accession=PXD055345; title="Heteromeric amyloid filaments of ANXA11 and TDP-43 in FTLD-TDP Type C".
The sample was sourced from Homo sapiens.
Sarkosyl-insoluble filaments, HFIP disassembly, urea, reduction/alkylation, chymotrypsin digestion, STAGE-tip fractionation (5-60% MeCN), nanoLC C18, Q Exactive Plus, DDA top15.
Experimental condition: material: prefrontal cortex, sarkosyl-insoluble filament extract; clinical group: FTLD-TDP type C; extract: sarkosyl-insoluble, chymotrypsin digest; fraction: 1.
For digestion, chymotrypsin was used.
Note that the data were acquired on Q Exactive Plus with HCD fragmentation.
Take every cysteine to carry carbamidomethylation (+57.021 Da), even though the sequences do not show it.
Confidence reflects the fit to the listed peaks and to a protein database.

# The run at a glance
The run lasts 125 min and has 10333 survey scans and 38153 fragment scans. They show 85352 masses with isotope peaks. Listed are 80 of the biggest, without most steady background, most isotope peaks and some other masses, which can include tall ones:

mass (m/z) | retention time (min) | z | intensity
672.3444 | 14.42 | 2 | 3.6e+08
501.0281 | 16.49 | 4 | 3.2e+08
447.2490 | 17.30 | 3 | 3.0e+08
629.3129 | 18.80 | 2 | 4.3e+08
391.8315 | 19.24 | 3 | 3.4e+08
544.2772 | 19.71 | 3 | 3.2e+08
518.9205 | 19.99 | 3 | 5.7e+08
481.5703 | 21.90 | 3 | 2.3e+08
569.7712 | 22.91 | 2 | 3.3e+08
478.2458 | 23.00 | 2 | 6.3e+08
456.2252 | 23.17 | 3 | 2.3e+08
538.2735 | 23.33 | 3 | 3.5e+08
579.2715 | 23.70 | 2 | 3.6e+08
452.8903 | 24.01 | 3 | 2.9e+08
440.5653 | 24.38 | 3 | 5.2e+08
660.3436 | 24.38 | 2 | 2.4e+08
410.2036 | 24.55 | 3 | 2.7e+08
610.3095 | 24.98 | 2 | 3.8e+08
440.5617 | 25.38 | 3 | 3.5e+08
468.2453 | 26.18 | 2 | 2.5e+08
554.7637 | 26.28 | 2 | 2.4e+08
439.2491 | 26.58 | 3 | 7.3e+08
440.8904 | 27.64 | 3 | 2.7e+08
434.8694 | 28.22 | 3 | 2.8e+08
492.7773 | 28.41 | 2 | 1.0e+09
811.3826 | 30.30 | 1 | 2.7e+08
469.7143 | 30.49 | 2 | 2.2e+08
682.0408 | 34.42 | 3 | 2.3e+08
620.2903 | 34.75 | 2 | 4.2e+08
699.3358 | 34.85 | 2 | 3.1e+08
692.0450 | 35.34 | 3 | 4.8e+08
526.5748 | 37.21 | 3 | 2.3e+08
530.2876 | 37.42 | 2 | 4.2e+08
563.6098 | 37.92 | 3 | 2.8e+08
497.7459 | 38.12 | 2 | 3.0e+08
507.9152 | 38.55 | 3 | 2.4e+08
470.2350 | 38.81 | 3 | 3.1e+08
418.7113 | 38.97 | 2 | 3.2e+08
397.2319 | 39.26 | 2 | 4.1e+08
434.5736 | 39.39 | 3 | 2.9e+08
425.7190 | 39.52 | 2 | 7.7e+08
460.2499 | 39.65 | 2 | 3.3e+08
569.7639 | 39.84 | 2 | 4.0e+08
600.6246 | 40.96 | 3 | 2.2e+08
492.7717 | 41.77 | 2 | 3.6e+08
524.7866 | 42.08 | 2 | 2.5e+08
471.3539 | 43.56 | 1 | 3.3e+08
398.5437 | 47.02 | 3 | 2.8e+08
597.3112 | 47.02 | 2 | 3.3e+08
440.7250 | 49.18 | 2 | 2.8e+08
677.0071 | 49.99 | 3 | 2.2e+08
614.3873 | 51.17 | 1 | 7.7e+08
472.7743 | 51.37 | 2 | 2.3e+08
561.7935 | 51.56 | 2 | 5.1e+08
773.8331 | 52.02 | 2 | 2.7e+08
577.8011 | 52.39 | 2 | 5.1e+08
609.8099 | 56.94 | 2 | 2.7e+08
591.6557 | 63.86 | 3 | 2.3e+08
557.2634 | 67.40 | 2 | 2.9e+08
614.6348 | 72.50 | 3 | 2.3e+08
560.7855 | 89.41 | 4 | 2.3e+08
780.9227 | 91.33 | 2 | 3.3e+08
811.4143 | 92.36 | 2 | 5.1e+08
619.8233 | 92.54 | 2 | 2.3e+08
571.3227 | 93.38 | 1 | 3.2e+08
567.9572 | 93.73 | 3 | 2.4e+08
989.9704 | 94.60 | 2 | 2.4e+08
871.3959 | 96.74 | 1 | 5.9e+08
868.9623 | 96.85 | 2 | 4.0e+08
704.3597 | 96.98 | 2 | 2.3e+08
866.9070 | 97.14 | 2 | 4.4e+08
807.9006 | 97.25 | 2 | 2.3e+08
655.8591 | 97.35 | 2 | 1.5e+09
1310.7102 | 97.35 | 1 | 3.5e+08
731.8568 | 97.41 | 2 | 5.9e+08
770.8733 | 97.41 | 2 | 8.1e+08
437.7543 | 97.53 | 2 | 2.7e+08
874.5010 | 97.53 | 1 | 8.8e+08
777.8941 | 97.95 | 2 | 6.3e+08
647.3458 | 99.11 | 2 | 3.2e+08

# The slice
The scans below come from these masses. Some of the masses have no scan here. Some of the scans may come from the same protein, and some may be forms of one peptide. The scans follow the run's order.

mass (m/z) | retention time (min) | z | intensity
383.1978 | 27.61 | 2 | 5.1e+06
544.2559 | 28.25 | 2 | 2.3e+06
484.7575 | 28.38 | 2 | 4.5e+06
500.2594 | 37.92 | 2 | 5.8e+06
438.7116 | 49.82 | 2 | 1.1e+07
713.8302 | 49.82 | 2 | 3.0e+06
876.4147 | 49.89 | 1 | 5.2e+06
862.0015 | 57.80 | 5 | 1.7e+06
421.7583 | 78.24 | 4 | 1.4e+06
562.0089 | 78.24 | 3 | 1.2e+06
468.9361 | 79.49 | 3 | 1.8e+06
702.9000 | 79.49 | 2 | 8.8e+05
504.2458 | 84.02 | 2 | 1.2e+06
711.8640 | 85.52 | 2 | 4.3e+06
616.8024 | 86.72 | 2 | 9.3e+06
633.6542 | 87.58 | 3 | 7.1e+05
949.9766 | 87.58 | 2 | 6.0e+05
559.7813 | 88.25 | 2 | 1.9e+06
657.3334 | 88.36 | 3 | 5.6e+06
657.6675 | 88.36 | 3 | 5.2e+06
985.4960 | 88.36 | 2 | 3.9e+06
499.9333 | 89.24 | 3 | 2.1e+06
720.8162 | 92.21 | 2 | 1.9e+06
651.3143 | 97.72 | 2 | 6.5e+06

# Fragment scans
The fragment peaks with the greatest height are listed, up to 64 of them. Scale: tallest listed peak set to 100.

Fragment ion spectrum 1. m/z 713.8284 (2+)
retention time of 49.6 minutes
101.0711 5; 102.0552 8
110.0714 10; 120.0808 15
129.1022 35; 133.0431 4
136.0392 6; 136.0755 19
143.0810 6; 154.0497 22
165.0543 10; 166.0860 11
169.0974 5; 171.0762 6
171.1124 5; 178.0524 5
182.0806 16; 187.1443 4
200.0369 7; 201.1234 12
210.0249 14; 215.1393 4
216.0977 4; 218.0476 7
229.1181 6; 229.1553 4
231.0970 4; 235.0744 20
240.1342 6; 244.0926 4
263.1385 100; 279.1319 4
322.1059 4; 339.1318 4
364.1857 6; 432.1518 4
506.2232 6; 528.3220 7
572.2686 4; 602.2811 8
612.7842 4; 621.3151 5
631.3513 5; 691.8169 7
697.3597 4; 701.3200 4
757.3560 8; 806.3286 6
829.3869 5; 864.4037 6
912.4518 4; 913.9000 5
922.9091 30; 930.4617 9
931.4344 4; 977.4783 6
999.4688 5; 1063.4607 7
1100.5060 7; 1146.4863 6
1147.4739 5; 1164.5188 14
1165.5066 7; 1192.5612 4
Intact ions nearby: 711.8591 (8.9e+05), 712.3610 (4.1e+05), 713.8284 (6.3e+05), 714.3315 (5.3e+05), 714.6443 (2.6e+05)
Best hit: SM[Oxidation]SQLNEKETPF
Est. probability: 0.99
Close rivals: none
Matched peaks:
101.0711	immonium Q
102.0552	immonium E
120.0808	immonium F
166.0860	y1
171.0762	b2-64
235.0744	b2
263.1385	y2
322.1059	b3
364.1857	y3
432.1518	b4-18
621.3151	y5
806.3286	b7
864.4037	y7
977.4783	y8
999.4688	b9-64
1063.4607	b9
1147.4739	b10-17
1164.5188	b10
1192.5612	y10

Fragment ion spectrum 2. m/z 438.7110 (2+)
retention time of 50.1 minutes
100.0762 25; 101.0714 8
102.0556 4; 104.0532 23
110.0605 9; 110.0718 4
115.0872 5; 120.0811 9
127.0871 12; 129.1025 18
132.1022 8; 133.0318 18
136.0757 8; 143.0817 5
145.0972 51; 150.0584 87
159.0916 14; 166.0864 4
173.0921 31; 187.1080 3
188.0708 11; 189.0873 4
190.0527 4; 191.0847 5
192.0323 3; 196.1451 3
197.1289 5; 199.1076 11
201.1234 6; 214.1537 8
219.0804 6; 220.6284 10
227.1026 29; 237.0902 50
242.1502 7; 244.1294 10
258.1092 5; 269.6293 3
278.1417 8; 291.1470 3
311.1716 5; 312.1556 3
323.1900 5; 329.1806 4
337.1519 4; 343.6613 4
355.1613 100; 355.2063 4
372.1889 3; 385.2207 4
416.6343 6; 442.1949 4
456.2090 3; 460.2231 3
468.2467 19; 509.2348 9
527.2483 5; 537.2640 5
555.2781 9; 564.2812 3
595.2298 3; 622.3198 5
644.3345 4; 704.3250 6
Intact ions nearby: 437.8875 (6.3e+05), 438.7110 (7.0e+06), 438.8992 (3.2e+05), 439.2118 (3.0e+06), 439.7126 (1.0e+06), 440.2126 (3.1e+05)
Best hit: ATPEQISM
Est. probability: 0.98
Close rivals: none
Matched peaks:
101.0714	immonium Q
102.0556	immonium E
104.0532	immonium M
145.0972	a2
150.0584	y1
173.0921	b2
219.0804	y2-18
237.0902	y2
242.1502	a3
311.1716	int. QIS-18
329.1806	int. QIS
337.1519	int. PEQ-18
355.1613	int. PEQ
456.2090	int. TPEQ
460.2231	y4-18
468.2467	int. PEQI
509.2348	b5-18
527.2483	b5
555.2781	int. PEQIS
622.3198	b6-18
704.3250	y6

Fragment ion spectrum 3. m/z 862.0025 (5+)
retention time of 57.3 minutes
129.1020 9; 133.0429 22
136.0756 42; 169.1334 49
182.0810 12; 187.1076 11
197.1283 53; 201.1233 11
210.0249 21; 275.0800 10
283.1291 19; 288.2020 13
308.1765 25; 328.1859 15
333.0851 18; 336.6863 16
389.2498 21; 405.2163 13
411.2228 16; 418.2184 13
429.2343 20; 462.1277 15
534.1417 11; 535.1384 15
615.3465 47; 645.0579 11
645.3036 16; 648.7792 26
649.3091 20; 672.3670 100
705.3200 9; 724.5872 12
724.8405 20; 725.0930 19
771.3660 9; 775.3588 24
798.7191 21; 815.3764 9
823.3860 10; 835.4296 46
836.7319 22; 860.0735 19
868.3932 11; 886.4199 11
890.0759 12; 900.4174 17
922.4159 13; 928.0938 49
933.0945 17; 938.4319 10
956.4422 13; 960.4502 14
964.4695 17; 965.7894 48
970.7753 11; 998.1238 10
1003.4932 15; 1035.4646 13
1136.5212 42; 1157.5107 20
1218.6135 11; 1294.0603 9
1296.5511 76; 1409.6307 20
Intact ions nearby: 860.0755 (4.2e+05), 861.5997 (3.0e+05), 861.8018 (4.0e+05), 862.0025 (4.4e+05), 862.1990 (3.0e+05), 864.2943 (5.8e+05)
Best hit: VPPPKDKKKKDKDDDGGEDDDANCNLICGDEYGPETRL picked at isotope +2
Est. probability: 0.85
Close rivals: none
Matched peaks:
133.0429	immonium C(cam)
136.0756	immonium Y
169.1334	a2
197.1283	b2
275.0800	int. NC
288.2020	y2
308.1765	y5(2+)
333.0851	int. CGD
336.6863	y6(2+)
389.2498	y3
418.2184	y7(2+)
462.1277	int. CGDE
615.3465	y5
648.7792	y11(2+)
672.3670	y6
705.3200	y12(2+)
798.7191	b22(3+)
835.4296	y7
836.7319	b23(3+)
890.0759	b24(3+)
928.0938	b25(3+)
964.4695	y8
965.7894	b26(3+)
1136.5212	y10
1296.5511	y11
1409.6307	y12

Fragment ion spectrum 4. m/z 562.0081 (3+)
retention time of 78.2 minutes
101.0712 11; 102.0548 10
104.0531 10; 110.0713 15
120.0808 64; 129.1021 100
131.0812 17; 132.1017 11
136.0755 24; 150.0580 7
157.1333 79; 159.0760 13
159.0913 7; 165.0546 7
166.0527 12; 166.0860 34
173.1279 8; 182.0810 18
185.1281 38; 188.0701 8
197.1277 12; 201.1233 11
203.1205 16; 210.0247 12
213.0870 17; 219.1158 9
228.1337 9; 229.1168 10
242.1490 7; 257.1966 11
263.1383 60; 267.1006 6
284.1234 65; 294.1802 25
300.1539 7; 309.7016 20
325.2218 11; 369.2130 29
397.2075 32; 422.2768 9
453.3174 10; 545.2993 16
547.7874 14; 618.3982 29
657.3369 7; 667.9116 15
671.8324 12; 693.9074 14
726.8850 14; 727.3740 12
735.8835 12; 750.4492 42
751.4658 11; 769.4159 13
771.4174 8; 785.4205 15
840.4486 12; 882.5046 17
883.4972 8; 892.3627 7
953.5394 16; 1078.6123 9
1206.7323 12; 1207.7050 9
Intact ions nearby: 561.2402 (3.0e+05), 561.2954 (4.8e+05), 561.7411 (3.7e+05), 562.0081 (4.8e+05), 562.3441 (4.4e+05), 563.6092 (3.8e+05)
Best hit: AILQERELLPVKKF
Est. probability: 0.99
Close rivals: none
Matched peaks:
101.0712	immonium Q
102.0548	immonium E
120.0808	immonium F
157.1333	a2
166.0860	y1
185.1281	b2
294.1802	y2
309.7016	y5(2+)
325.2218	int. PVK
422.2768	y3
453.3174	int. PVKK
618.3982	y5
693.9074	y11(2+)
750.4492	y12(2+)
840.4486	b7
953.5394	b8

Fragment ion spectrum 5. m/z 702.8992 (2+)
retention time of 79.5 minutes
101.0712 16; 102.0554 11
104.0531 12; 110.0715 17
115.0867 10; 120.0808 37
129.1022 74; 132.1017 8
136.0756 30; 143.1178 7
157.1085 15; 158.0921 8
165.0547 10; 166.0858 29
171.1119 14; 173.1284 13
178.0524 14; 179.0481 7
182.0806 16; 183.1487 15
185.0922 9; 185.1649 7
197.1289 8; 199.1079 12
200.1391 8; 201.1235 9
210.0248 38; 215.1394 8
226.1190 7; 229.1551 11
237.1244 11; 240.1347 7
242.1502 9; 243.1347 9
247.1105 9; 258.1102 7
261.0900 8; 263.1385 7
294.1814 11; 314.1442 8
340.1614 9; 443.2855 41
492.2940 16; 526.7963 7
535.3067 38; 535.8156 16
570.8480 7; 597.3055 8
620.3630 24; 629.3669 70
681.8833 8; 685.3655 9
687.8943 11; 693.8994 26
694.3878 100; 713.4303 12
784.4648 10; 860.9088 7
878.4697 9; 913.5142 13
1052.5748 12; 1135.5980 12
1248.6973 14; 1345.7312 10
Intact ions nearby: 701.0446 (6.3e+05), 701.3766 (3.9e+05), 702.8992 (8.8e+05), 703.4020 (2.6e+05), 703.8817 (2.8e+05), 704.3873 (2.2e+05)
Best hit: RISAVSVAERVAF
Est. probability: 0.99
Close rivals: none
Matched peaks:
102.0554	immonium E
120.0808	immonium F
166.0858	y1
237.1244	y2
492.2940	y4
526.7963	b10-17(2+)
535.3067	b10(2+)
620.3630	b12(2+)
693.8994	precursor-18(2+)
694.3878	precursor-17(2+)
713.4303	b7
784.4648	b8
878.4697	y8
913.5142	b9
1052.5748	b10-17
1135.5980	y11
1248.6973	y12

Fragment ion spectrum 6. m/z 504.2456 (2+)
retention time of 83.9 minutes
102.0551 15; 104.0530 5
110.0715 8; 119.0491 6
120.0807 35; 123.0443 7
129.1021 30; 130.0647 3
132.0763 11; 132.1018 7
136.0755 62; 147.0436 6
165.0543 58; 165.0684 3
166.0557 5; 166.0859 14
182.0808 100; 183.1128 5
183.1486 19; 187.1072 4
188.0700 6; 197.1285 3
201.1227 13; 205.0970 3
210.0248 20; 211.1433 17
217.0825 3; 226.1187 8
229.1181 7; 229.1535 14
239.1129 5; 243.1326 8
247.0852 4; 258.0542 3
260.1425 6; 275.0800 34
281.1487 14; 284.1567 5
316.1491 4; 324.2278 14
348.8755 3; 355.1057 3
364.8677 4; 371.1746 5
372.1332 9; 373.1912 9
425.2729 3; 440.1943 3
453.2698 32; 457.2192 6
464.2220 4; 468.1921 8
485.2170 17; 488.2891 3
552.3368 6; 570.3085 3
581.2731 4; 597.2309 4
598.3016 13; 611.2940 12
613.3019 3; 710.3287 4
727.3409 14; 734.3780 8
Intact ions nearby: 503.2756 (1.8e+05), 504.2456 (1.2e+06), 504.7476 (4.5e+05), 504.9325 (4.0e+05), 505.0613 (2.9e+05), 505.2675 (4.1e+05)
Best hit: NCPIIEVY
Est. probability: 0.99
Close rivals: none
Matched peaks:
102.0551	immonium E
136.0755	immonium Y
182.0808	y1
247.0852	a2
258.0542	b2-17
275.0800	b2
281.1487	y2
324.2278	int. PII
355.1057	b3-17
371.1746	int. CPI
372.1332	b3
453.2698	int. PIIE
457.2192	a4
468.1921	b4-17
485.2170	b4
552.3368	int. PIIEV
570.3085	a5
581.2731	b5-17
598.3016	b5
727.3409	b6

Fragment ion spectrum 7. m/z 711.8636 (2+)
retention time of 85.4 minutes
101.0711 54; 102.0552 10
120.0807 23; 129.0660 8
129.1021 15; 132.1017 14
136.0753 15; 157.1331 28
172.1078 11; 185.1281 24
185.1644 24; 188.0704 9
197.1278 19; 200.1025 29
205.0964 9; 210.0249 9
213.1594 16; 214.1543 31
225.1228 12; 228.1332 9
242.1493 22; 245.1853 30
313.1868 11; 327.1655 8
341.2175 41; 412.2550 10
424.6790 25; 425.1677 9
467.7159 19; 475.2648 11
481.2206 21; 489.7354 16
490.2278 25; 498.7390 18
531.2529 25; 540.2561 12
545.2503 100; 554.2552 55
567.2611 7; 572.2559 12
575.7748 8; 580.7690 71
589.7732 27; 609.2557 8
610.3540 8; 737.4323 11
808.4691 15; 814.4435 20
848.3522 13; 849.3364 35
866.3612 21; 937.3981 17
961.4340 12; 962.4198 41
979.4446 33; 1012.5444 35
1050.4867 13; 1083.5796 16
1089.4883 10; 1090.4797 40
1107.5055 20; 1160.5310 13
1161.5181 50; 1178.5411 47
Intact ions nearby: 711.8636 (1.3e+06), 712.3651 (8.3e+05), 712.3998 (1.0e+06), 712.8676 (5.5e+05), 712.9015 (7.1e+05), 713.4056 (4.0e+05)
Best hit: QLEQDHDLQAIL
Est. probability: 0.99
Close rivals: none
Matched peaks:
101.0711	a1
102.0552	immonium E
132.1017	y1
157.1331	int. AI-28
172.1078	int. QA-28
185.1281	int. AI
200.1025	int. QA
214.1543	a2
225.1228	b2-17
242.1493	b2
245.1853	y2
313.1868	int. LQA
424.6790	b7-18(2+)
425.1677	b7-17(2+)
481.2206	b8-18(2+)
490.2278	b8(2+)
545.2503	b9-18(2+)
554.2552	b9(2+)
580.7690	b10-18(2+)
589.7732	b10(2+)
848.3522	b7-18
849.3364	b7-17
866.3612	b7
961.4340	b8-18
962.4198	b8-17
979.4446	b8
1089.4883	b9-18
1090.4797	b9-17
1107.5055	b9
1160.5310	b10-18
1161.5181	b10-17
1178.5411	b10
Likely interfering peptide: IVQAPTPEIKAAW, 2+, precursor 712.40. Ions: y1 205.0964, b2 213.1594, b3 341.2175, b4 412.2550, y4 475.2648, b6 610.3540, y7 814.4435, y9 1012.5444, y10 1083.5796

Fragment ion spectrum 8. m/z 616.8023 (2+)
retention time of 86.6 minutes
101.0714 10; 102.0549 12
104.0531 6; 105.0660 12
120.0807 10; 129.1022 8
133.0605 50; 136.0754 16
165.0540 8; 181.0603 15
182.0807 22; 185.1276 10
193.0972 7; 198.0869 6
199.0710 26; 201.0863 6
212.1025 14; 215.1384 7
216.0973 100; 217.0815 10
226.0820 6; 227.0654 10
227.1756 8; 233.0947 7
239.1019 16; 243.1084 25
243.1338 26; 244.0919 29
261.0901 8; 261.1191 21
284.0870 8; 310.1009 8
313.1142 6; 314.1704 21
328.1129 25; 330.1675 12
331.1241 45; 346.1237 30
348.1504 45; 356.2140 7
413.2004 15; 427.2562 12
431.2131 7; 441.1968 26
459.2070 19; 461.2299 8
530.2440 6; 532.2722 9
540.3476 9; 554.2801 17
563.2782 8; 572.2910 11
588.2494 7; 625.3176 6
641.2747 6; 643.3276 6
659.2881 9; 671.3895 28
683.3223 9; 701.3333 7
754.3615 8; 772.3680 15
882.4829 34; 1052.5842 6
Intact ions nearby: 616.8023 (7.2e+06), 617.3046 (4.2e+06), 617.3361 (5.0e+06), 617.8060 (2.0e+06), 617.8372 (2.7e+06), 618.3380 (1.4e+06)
Best hit: ESEILEAISQN
Est. probability: 0.99
Close rivals: none
Matched peaks:
101.0714	immonium Q
102.0549	a1
133.0605	y1
185.1276	int. AI
198.0869	int. SQ-18
199.0710	b2-18
201.0863	int. EA
215.1384	int. EI-28
216.0973	int. SQ
217.0815	b2
227.1756	int. IL
243.1084	y2-18
243.1338	int. EI
244.0919	y2-17
261.1191	y2
314.1704	int. LEA
328.1129	b3-18
330.1675	int. SEI
331.1241	y3-17
346.1237	b3
348.1504	y3
356.2140	int. EIL
427.2562	int. ILEA
431.2131	a4
441.1968	b4-18
459.2070	b4
461.2299	y4
532.2722	y5
554.2801	b5-18
572.2910	b5
683.3223	b6-18
701.3333	b6
754.3615	b7-18
772.3680	b7

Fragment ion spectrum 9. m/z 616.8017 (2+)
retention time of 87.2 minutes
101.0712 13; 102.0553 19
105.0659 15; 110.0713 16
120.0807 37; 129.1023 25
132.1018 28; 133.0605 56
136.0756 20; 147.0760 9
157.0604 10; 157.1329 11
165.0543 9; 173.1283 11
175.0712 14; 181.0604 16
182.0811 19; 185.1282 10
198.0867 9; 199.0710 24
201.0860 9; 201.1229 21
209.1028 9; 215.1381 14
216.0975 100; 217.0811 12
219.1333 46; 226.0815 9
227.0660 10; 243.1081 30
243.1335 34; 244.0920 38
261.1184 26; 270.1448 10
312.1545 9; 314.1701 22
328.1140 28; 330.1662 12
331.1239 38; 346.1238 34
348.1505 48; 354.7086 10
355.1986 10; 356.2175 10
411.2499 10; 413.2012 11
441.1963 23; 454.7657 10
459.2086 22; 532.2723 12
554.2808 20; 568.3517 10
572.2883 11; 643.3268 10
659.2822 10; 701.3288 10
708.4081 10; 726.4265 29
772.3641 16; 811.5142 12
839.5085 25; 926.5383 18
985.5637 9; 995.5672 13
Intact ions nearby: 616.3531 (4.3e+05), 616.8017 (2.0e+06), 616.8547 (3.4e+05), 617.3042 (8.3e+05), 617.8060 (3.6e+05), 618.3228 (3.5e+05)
The same precursor as scan 8. Recurring here: that scan's b4, b5, b6, b7, y1, y2, y3 and y5.
Best hit: ESEILEAISQN
Est. probability: 0.99
Close rivals: none
Matched peaks:
101.0712	immonium Q
102.0553	a1
133.0605	y1
199.0710	b2-18
217.0811	b2
243.1081	y2-18
244.0920	y2-17
261.1184	y2
312.1545	int. SEI-18
314.1701	int. LEA
328.1140	b3-18
330.1662	int. SEI
331.1239	y3-17
346.1238	b3
348.1505	y3
356.2175	int. EIL
441.1963	b4-18
459.2086	b4
532.2723	y5
554.2808	b5-18
572.2883	b5
701.3288	b6
772.3641	b7

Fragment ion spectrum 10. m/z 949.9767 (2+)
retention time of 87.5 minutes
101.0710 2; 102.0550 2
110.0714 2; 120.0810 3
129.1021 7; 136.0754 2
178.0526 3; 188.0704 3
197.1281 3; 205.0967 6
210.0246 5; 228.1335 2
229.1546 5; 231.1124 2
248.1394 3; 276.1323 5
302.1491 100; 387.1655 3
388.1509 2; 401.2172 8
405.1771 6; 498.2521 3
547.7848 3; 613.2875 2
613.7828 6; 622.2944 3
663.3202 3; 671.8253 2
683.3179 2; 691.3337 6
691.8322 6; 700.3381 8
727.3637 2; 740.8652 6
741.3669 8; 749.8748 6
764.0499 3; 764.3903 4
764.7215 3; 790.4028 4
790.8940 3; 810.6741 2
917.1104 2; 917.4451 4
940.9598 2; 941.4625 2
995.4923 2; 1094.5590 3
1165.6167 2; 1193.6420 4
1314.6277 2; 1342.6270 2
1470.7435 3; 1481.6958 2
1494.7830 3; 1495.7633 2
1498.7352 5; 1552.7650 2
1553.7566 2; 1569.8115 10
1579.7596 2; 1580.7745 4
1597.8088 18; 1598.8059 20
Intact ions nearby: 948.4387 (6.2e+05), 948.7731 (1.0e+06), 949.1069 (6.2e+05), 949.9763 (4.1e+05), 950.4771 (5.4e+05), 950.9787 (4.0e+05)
Best hit: QFEPSQRQNQVGVVPW
Est. probability: 0.99
Close rivals: none
Matched peaks:
101.0710	a1
102.0550	immonium E
120.0810	immonium F
197.1281	int. VP
205.0967	y1
228.1335	int. QV
248.1394	a2
276.1323	b2
302.1491	y2
387.1655	b3-18
388.1509	b3-17
401.2172	y3
405.1771	b3
613.2875	b10-18(2+)
613.7828	b10-17(2+)
622.2944	b10(2+)
663.3202	b11-17(2+)
671.8253	b11(2+)
691.3337	b12-18(2+)
691.8322	b12-17(2+)
700.3381	b12(2+)
740.8652	b13-18(2+)
741.3669	b13-17(2+)
749.8748	b13(2+)
790.4028	b14-18(2+)
790.8940	b14-17(2+)
940.9598	precursor-18(2+)
941.4625	precursor-17(2+)
1165.6167	y10-17
1342.6270	b11
1470.7435	a13
1481.6958	b13-17
1494.7830	y13
1498.7352	b13
1569.8115	a14
1580.7745	b14-17
1597.8088	b14
1598.8059	b14+i

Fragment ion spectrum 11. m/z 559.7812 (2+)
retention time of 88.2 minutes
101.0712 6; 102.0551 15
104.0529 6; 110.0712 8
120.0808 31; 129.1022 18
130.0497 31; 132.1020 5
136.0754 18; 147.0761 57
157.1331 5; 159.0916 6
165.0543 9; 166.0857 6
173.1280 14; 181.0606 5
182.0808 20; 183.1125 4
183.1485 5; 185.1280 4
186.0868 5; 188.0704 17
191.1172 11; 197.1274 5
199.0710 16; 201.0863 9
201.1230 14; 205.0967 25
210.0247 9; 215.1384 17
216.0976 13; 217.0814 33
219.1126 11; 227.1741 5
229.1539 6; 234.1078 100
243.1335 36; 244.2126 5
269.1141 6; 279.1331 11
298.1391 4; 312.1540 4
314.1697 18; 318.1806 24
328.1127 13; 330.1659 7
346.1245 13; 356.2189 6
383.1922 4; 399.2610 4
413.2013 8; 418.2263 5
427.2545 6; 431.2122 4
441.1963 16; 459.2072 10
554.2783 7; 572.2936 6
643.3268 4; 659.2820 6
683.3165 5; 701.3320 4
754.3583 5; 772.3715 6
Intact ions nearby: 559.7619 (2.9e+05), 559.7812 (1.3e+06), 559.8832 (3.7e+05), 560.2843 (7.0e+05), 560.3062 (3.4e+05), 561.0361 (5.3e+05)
Relative to scan 9, this peptide measures about 114.04 Da lighter. The peaks in common include scan 9's b2, b3, b4, b5, b6 and b7. Shifted by that mass: that scan's y2 to 147.0761 (y1 here), y3 to 234.1078 (y2 here), y5 to 418.2263 (y4 here).
Best hit: ESEILEAISQ
Est. probability: 0.99
Close rivals: none
Matched peaks:
101.0712	immonium Q
102.0551	a1
130.0497	y1-17
147.0761	y1
157.1331	int. AI-28
173.1280	int. IS-28
183.1125	int. IS-18
185.1280	int. AI
199.0710	b2-18
201.0863	int. EA
201.1230	int. IS
215.1384	int. EI-28
216.0976	y2-18
217.0814	b2
227.1741	int. IL
234.1078	y2
243.1335	int. EI
314.1697	int. LEA
328.1127	b3-18
330.1659	y3-17
346.1245	b3
356.2189	int. EIL
418.2263	y4
427.2545	int. ILEA
431.2122	a4
441.1963	b4-18
459.2072	b4
554.2783	b5-18
572.2936	b5
643.3268	y6-17
683.3165	b6-18
701.3320	b6
754.3583	b7-18
772.3715	b7

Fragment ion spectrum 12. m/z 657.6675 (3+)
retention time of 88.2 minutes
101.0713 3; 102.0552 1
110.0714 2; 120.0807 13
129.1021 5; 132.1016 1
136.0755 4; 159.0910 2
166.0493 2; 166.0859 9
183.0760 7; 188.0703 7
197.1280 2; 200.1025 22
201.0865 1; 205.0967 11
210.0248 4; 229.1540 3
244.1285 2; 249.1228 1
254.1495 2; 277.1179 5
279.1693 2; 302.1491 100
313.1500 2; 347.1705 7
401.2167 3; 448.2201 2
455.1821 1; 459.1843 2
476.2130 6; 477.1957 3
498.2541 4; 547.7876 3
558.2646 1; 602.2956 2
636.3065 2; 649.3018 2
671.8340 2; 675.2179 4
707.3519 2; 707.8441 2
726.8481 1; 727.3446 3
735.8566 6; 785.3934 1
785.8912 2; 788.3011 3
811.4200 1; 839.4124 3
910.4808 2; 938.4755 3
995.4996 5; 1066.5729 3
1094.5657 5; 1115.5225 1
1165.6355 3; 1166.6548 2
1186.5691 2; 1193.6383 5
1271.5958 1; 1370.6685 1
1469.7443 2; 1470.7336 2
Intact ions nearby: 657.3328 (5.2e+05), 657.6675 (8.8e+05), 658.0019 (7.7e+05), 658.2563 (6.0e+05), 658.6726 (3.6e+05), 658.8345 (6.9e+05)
Best hit: AQFEPSQRQNQVGVVPW picked at isotope +1
Est. probability: 0.99
Close rivals: none
Matched peaks:
101.0713	immonium Q
102.0552	immonium E
120.0807	immonium F
159.0910	immonium W
183.0760	b2-17
197.1280	int. VP
200.1025	b2
205.0967	y1
249.1228	int. FE-28
277.1179	int. FE
302.1491	y2
313.1500	int. PSQ
347.1705	b3
401.2167	y3
448.2201	a4
459.1843	b4-17
476.2130	b4
649.3018	b11-17(2+)
707.3519	b12(2+)
726.8481	b13-18(2+)
727.3446	b13-17(2+)
735.8566	b13(2+)
785.3934	b14(2+)
785.8912	b14(2+)+i

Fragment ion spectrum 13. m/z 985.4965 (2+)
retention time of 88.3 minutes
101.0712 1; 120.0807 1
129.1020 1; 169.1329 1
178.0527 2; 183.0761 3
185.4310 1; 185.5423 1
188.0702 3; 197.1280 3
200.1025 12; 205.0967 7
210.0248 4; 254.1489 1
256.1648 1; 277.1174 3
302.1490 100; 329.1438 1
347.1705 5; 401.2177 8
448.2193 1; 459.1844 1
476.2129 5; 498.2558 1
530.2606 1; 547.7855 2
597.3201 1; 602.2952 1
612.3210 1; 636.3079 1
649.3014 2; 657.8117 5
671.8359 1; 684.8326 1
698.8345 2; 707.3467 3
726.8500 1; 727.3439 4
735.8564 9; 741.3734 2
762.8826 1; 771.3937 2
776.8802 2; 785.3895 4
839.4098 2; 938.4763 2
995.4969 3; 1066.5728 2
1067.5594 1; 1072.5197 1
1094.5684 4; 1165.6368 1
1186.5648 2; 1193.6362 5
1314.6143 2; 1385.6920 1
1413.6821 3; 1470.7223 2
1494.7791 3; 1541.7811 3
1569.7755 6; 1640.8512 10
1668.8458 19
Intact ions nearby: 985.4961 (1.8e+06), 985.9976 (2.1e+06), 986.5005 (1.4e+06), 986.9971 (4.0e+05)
Against scan 10, the neutral mass is about 71.04 Da heavier. Recurring here: scan 10's y1, y2, y3 and y13. Moved by the same mass, divided by the ion's charge: scan 10's b2 to 347.1705 (b3 here), b3 to 476.2129 (b4 here), b10(2+) to 657.8117 (b11(2+) here), b11 to 1413.6821 (b12 here), b11(2+) to 707.3467 (b12(2+) here).
Best hit: AQFEPSQRQNQVGVVPW
Est. probability: 0.99
Close rivals: none
Matched peaks:
101.0712	immonium Q
120.0807	immonium F
169.1329	int. VP-28
183.0761	b2-17
197.1280	int. VP
200.1025	b2
205.0967	y1
256.1648	int. VGV
277.1174	int. FE
302.1490	y2
347.1705	b3
401.2177	y3
448.2193	a4
459.1844	b4-17
476.2129	b4
649.3014	b11-17(2+)
657.8117	b11(2+)
698.8345	b12-17(2+)
707.3467	b12(2+)
726.8500	b13-18(2+)
727.3439	b13-17(2+)
735.8564	b13(2+)
776.8802	b14-17(2+)
785.3895	b14(2+)
1072.5197	b9
1186.5648	b10
1314.6143	b11
1385.6920	a12
1413.6821	b12
1494.7791	y13
1541.7811	a14
1569.7755	b14
1640.8512	a15
1668.8458	b15

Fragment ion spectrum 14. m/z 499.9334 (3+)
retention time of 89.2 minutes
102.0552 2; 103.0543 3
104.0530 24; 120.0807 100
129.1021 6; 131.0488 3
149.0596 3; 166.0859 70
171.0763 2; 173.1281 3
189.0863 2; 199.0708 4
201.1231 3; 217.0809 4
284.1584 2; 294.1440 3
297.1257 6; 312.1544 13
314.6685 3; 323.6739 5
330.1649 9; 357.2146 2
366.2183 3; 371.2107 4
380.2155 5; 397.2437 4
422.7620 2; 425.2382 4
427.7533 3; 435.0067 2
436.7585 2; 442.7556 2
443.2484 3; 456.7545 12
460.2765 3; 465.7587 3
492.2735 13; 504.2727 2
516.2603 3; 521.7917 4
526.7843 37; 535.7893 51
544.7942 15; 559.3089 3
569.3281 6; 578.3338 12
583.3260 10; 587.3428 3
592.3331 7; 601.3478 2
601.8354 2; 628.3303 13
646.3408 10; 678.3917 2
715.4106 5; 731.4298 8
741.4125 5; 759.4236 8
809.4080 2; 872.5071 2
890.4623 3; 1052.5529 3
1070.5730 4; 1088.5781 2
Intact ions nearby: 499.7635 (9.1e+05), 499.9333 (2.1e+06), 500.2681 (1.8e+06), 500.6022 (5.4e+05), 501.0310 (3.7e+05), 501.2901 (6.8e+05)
Best hit: ESILPRPHASIMF
Est. probability: 0.99
Close rivals: none
Matched peaks:
102.0552	a1
104.0530	immonium M
120.0807	immonium F
166.0859	y1
173.1281	int. SI-28
189.0863	a2
199.0708	b2-18
201.1231	int. SI
217.0809	b2
297.1257	y2
312.1544	b3-18
330.1649	b3
425.2382	b4-18
443.2484	b4
456.7545	b8-18(2+)
465.7587	b8(2+)
492.2735	b9-18(2+)
535.7893	b10-18(2+)
544.7942	b10(2+)
559.3089	int. PRPHA
592.3331	b11-18(2+)
646.3408	int. PRPHAS
678.3917	b6-18
1070.5730	b10-18
1088.5781	b10

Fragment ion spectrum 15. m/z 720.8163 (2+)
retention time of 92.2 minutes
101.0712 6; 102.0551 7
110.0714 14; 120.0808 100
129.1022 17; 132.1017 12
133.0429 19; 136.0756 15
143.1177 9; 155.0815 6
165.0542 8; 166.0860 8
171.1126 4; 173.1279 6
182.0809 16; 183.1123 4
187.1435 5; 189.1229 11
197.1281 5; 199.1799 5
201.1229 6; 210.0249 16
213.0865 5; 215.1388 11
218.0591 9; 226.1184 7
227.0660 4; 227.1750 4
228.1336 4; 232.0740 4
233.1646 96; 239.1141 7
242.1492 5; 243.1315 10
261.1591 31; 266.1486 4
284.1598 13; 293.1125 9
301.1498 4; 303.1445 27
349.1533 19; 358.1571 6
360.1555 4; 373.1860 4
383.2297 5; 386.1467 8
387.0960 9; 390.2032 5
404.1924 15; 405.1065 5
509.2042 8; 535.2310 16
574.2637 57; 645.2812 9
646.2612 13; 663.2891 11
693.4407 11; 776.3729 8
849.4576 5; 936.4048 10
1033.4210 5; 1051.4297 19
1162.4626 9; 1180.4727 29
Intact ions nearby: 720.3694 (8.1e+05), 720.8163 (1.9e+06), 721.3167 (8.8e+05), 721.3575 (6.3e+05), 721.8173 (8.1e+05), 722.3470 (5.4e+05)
Best hit: FLEDCIQMTHF
Est. probability: 0.99
Close rivals: none
Matched peaks:
101.0712	immonium Q
102.0551	immonium E
110.0714	immonium H
120.0808	immonium F
133.0429	immonium C(cam)
166.0860	y1
215.1388	int. LE-28
233.1646	a2
239.1141	int. TH
242.1492	int. IQ
243.1315	int. LE
261.1591	b2
303.1445	y2
358.1571	int. LED
387.0960	int. EDC-18
390.2032	b3
404.1924	y3
405.1065	int. EDC
535.2310	y4
645.2812	y5-18
646.2612	y5-17
663.2891	y5
776.3729	y6
936.4048	y7
1033.4210	y8-18
1051.4297	y8
1162.4626	y9-18
1180.4727	y9

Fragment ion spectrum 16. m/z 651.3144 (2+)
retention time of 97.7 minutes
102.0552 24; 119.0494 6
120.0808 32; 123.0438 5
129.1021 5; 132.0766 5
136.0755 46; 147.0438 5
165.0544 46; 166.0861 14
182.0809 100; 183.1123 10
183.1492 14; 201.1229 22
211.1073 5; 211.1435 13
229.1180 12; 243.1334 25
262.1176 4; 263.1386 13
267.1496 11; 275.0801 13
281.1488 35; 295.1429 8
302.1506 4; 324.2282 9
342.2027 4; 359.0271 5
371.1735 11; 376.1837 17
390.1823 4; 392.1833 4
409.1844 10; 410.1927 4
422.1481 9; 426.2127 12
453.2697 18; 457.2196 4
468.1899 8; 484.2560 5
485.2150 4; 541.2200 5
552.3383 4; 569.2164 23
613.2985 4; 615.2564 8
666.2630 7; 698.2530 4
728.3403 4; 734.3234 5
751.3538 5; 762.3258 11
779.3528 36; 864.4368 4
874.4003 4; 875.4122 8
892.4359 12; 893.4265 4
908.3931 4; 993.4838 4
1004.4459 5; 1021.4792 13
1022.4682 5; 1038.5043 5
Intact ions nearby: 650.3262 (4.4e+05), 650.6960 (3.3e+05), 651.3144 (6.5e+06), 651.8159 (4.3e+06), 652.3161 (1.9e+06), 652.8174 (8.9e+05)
Compared with scan 6, this peptide measures about 294.14 Da heavier. The peaks in common include that scan's y1 and y2. Shifted by that mass: scan 6's b2 to 569.2164 (b4 here), b3 to 666.2630 (b5 here), b4 to 779.3528 (b6 here), b5 to 892.4359 (b7 here), b6 to 1021.4792 (b8 here).
Best hit: FFNCPIIEVY
Est. probability: 0.99
Close rivals: none
Matched peaks:
102.0552	immonium E
120.0808	immonium F
136.0755	immonium Y
182.0809	y1
183.1492	int. PI-28
201.1229	int. EV-28
211.1073	int. EV-18
211.1435	int. PI
229.1180	int. EV
243.1334	int. IE
262.1176	int. FN
263.1386	y2-18
267.1496	a2
275.0801	int. NC
281.1488	y2
295.1429	b2
324.2282	int. PII
342.2027	int. IEV
371.1735	int. CPI
392.1833	y3-18
409.1844	b3
410.1927	y3
422.1481	int. FNC
453.2697	int. PIIE
484.2560	int. CPII
485.2150	int. NCPI
541.2200	a4
552.3383	int. PIIEV
569.2164	b4
666.2630	b5
751.3538	a6
762.3258	b6-17
779.3528	b6
864.4368	a7
875.4122	b7-17
892.4359	b7
993.4838	a8
1004.4459	b8-17
1021.4792	b8

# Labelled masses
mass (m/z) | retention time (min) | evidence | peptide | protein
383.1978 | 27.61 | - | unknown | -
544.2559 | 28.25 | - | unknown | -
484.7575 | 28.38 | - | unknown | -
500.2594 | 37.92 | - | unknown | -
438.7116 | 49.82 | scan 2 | ATPEQISM | DHX9
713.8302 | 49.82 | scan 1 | SM[Oxidation]SQLNEKETPF | DHX9
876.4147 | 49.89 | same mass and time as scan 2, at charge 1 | ATPEQISM | DHX9
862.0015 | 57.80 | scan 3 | VPPPKDKKKKDKDDDGGEDDDANCNLICGDEYGPETRL picked at isotope +2 | DHX9
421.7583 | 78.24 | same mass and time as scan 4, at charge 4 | AILQERELLPVKKF | DHX9
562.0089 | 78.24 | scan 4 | AILQERELLPVKKF | DHX9
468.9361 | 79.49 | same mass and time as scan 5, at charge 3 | RISAVSVAERVAF | DHX9
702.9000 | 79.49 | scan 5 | RISAVSVAERVAF | DHX9
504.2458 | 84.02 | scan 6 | NCPIIEVY | DHX9
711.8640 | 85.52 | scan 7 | QLEQDHDLQAIL | DHX9
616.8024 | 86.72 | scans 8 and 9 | ESEILEAISQN | DHX9
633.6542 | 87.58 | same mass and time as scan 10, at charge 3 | QFEPSQRQNQVGVVPW | DHX9
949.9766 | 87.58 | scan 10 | QFEPSQRQNQVGVVPW | DHX9
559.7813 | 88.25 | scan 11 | ESEILEAISQ | DHX9
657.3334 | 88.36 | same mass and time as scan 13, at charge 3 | AQFEPSQRQNQVGVVPW | DHX9
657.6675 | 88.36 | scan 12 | AQFEPSQRQNQVGVVPW picked at isotope +1 | DHX9
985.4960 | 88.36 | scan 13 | AQFEPSQRQNQVGVVPW | DHX9
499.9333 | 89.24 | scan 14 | ESILPRPHASIMF | DHX9
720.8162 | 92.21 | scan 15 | FLEDCIQMTHF | DHX9
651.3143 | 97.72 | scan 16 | FFNCPIIEVY | DHX9

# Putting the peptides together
- Scans 1, 2, 3, 4, 5, 6, 7, 8, 9, 10, 11, 12, 13, 14, 15 and 16: 14 peptides of ATP-dependent RNA helicase A (DHX9, Q08211). These scans cover residues 316-332, 355-362, 371-404, 447-459, 476-488, 555-564 and 574-634 of its 1270 residues.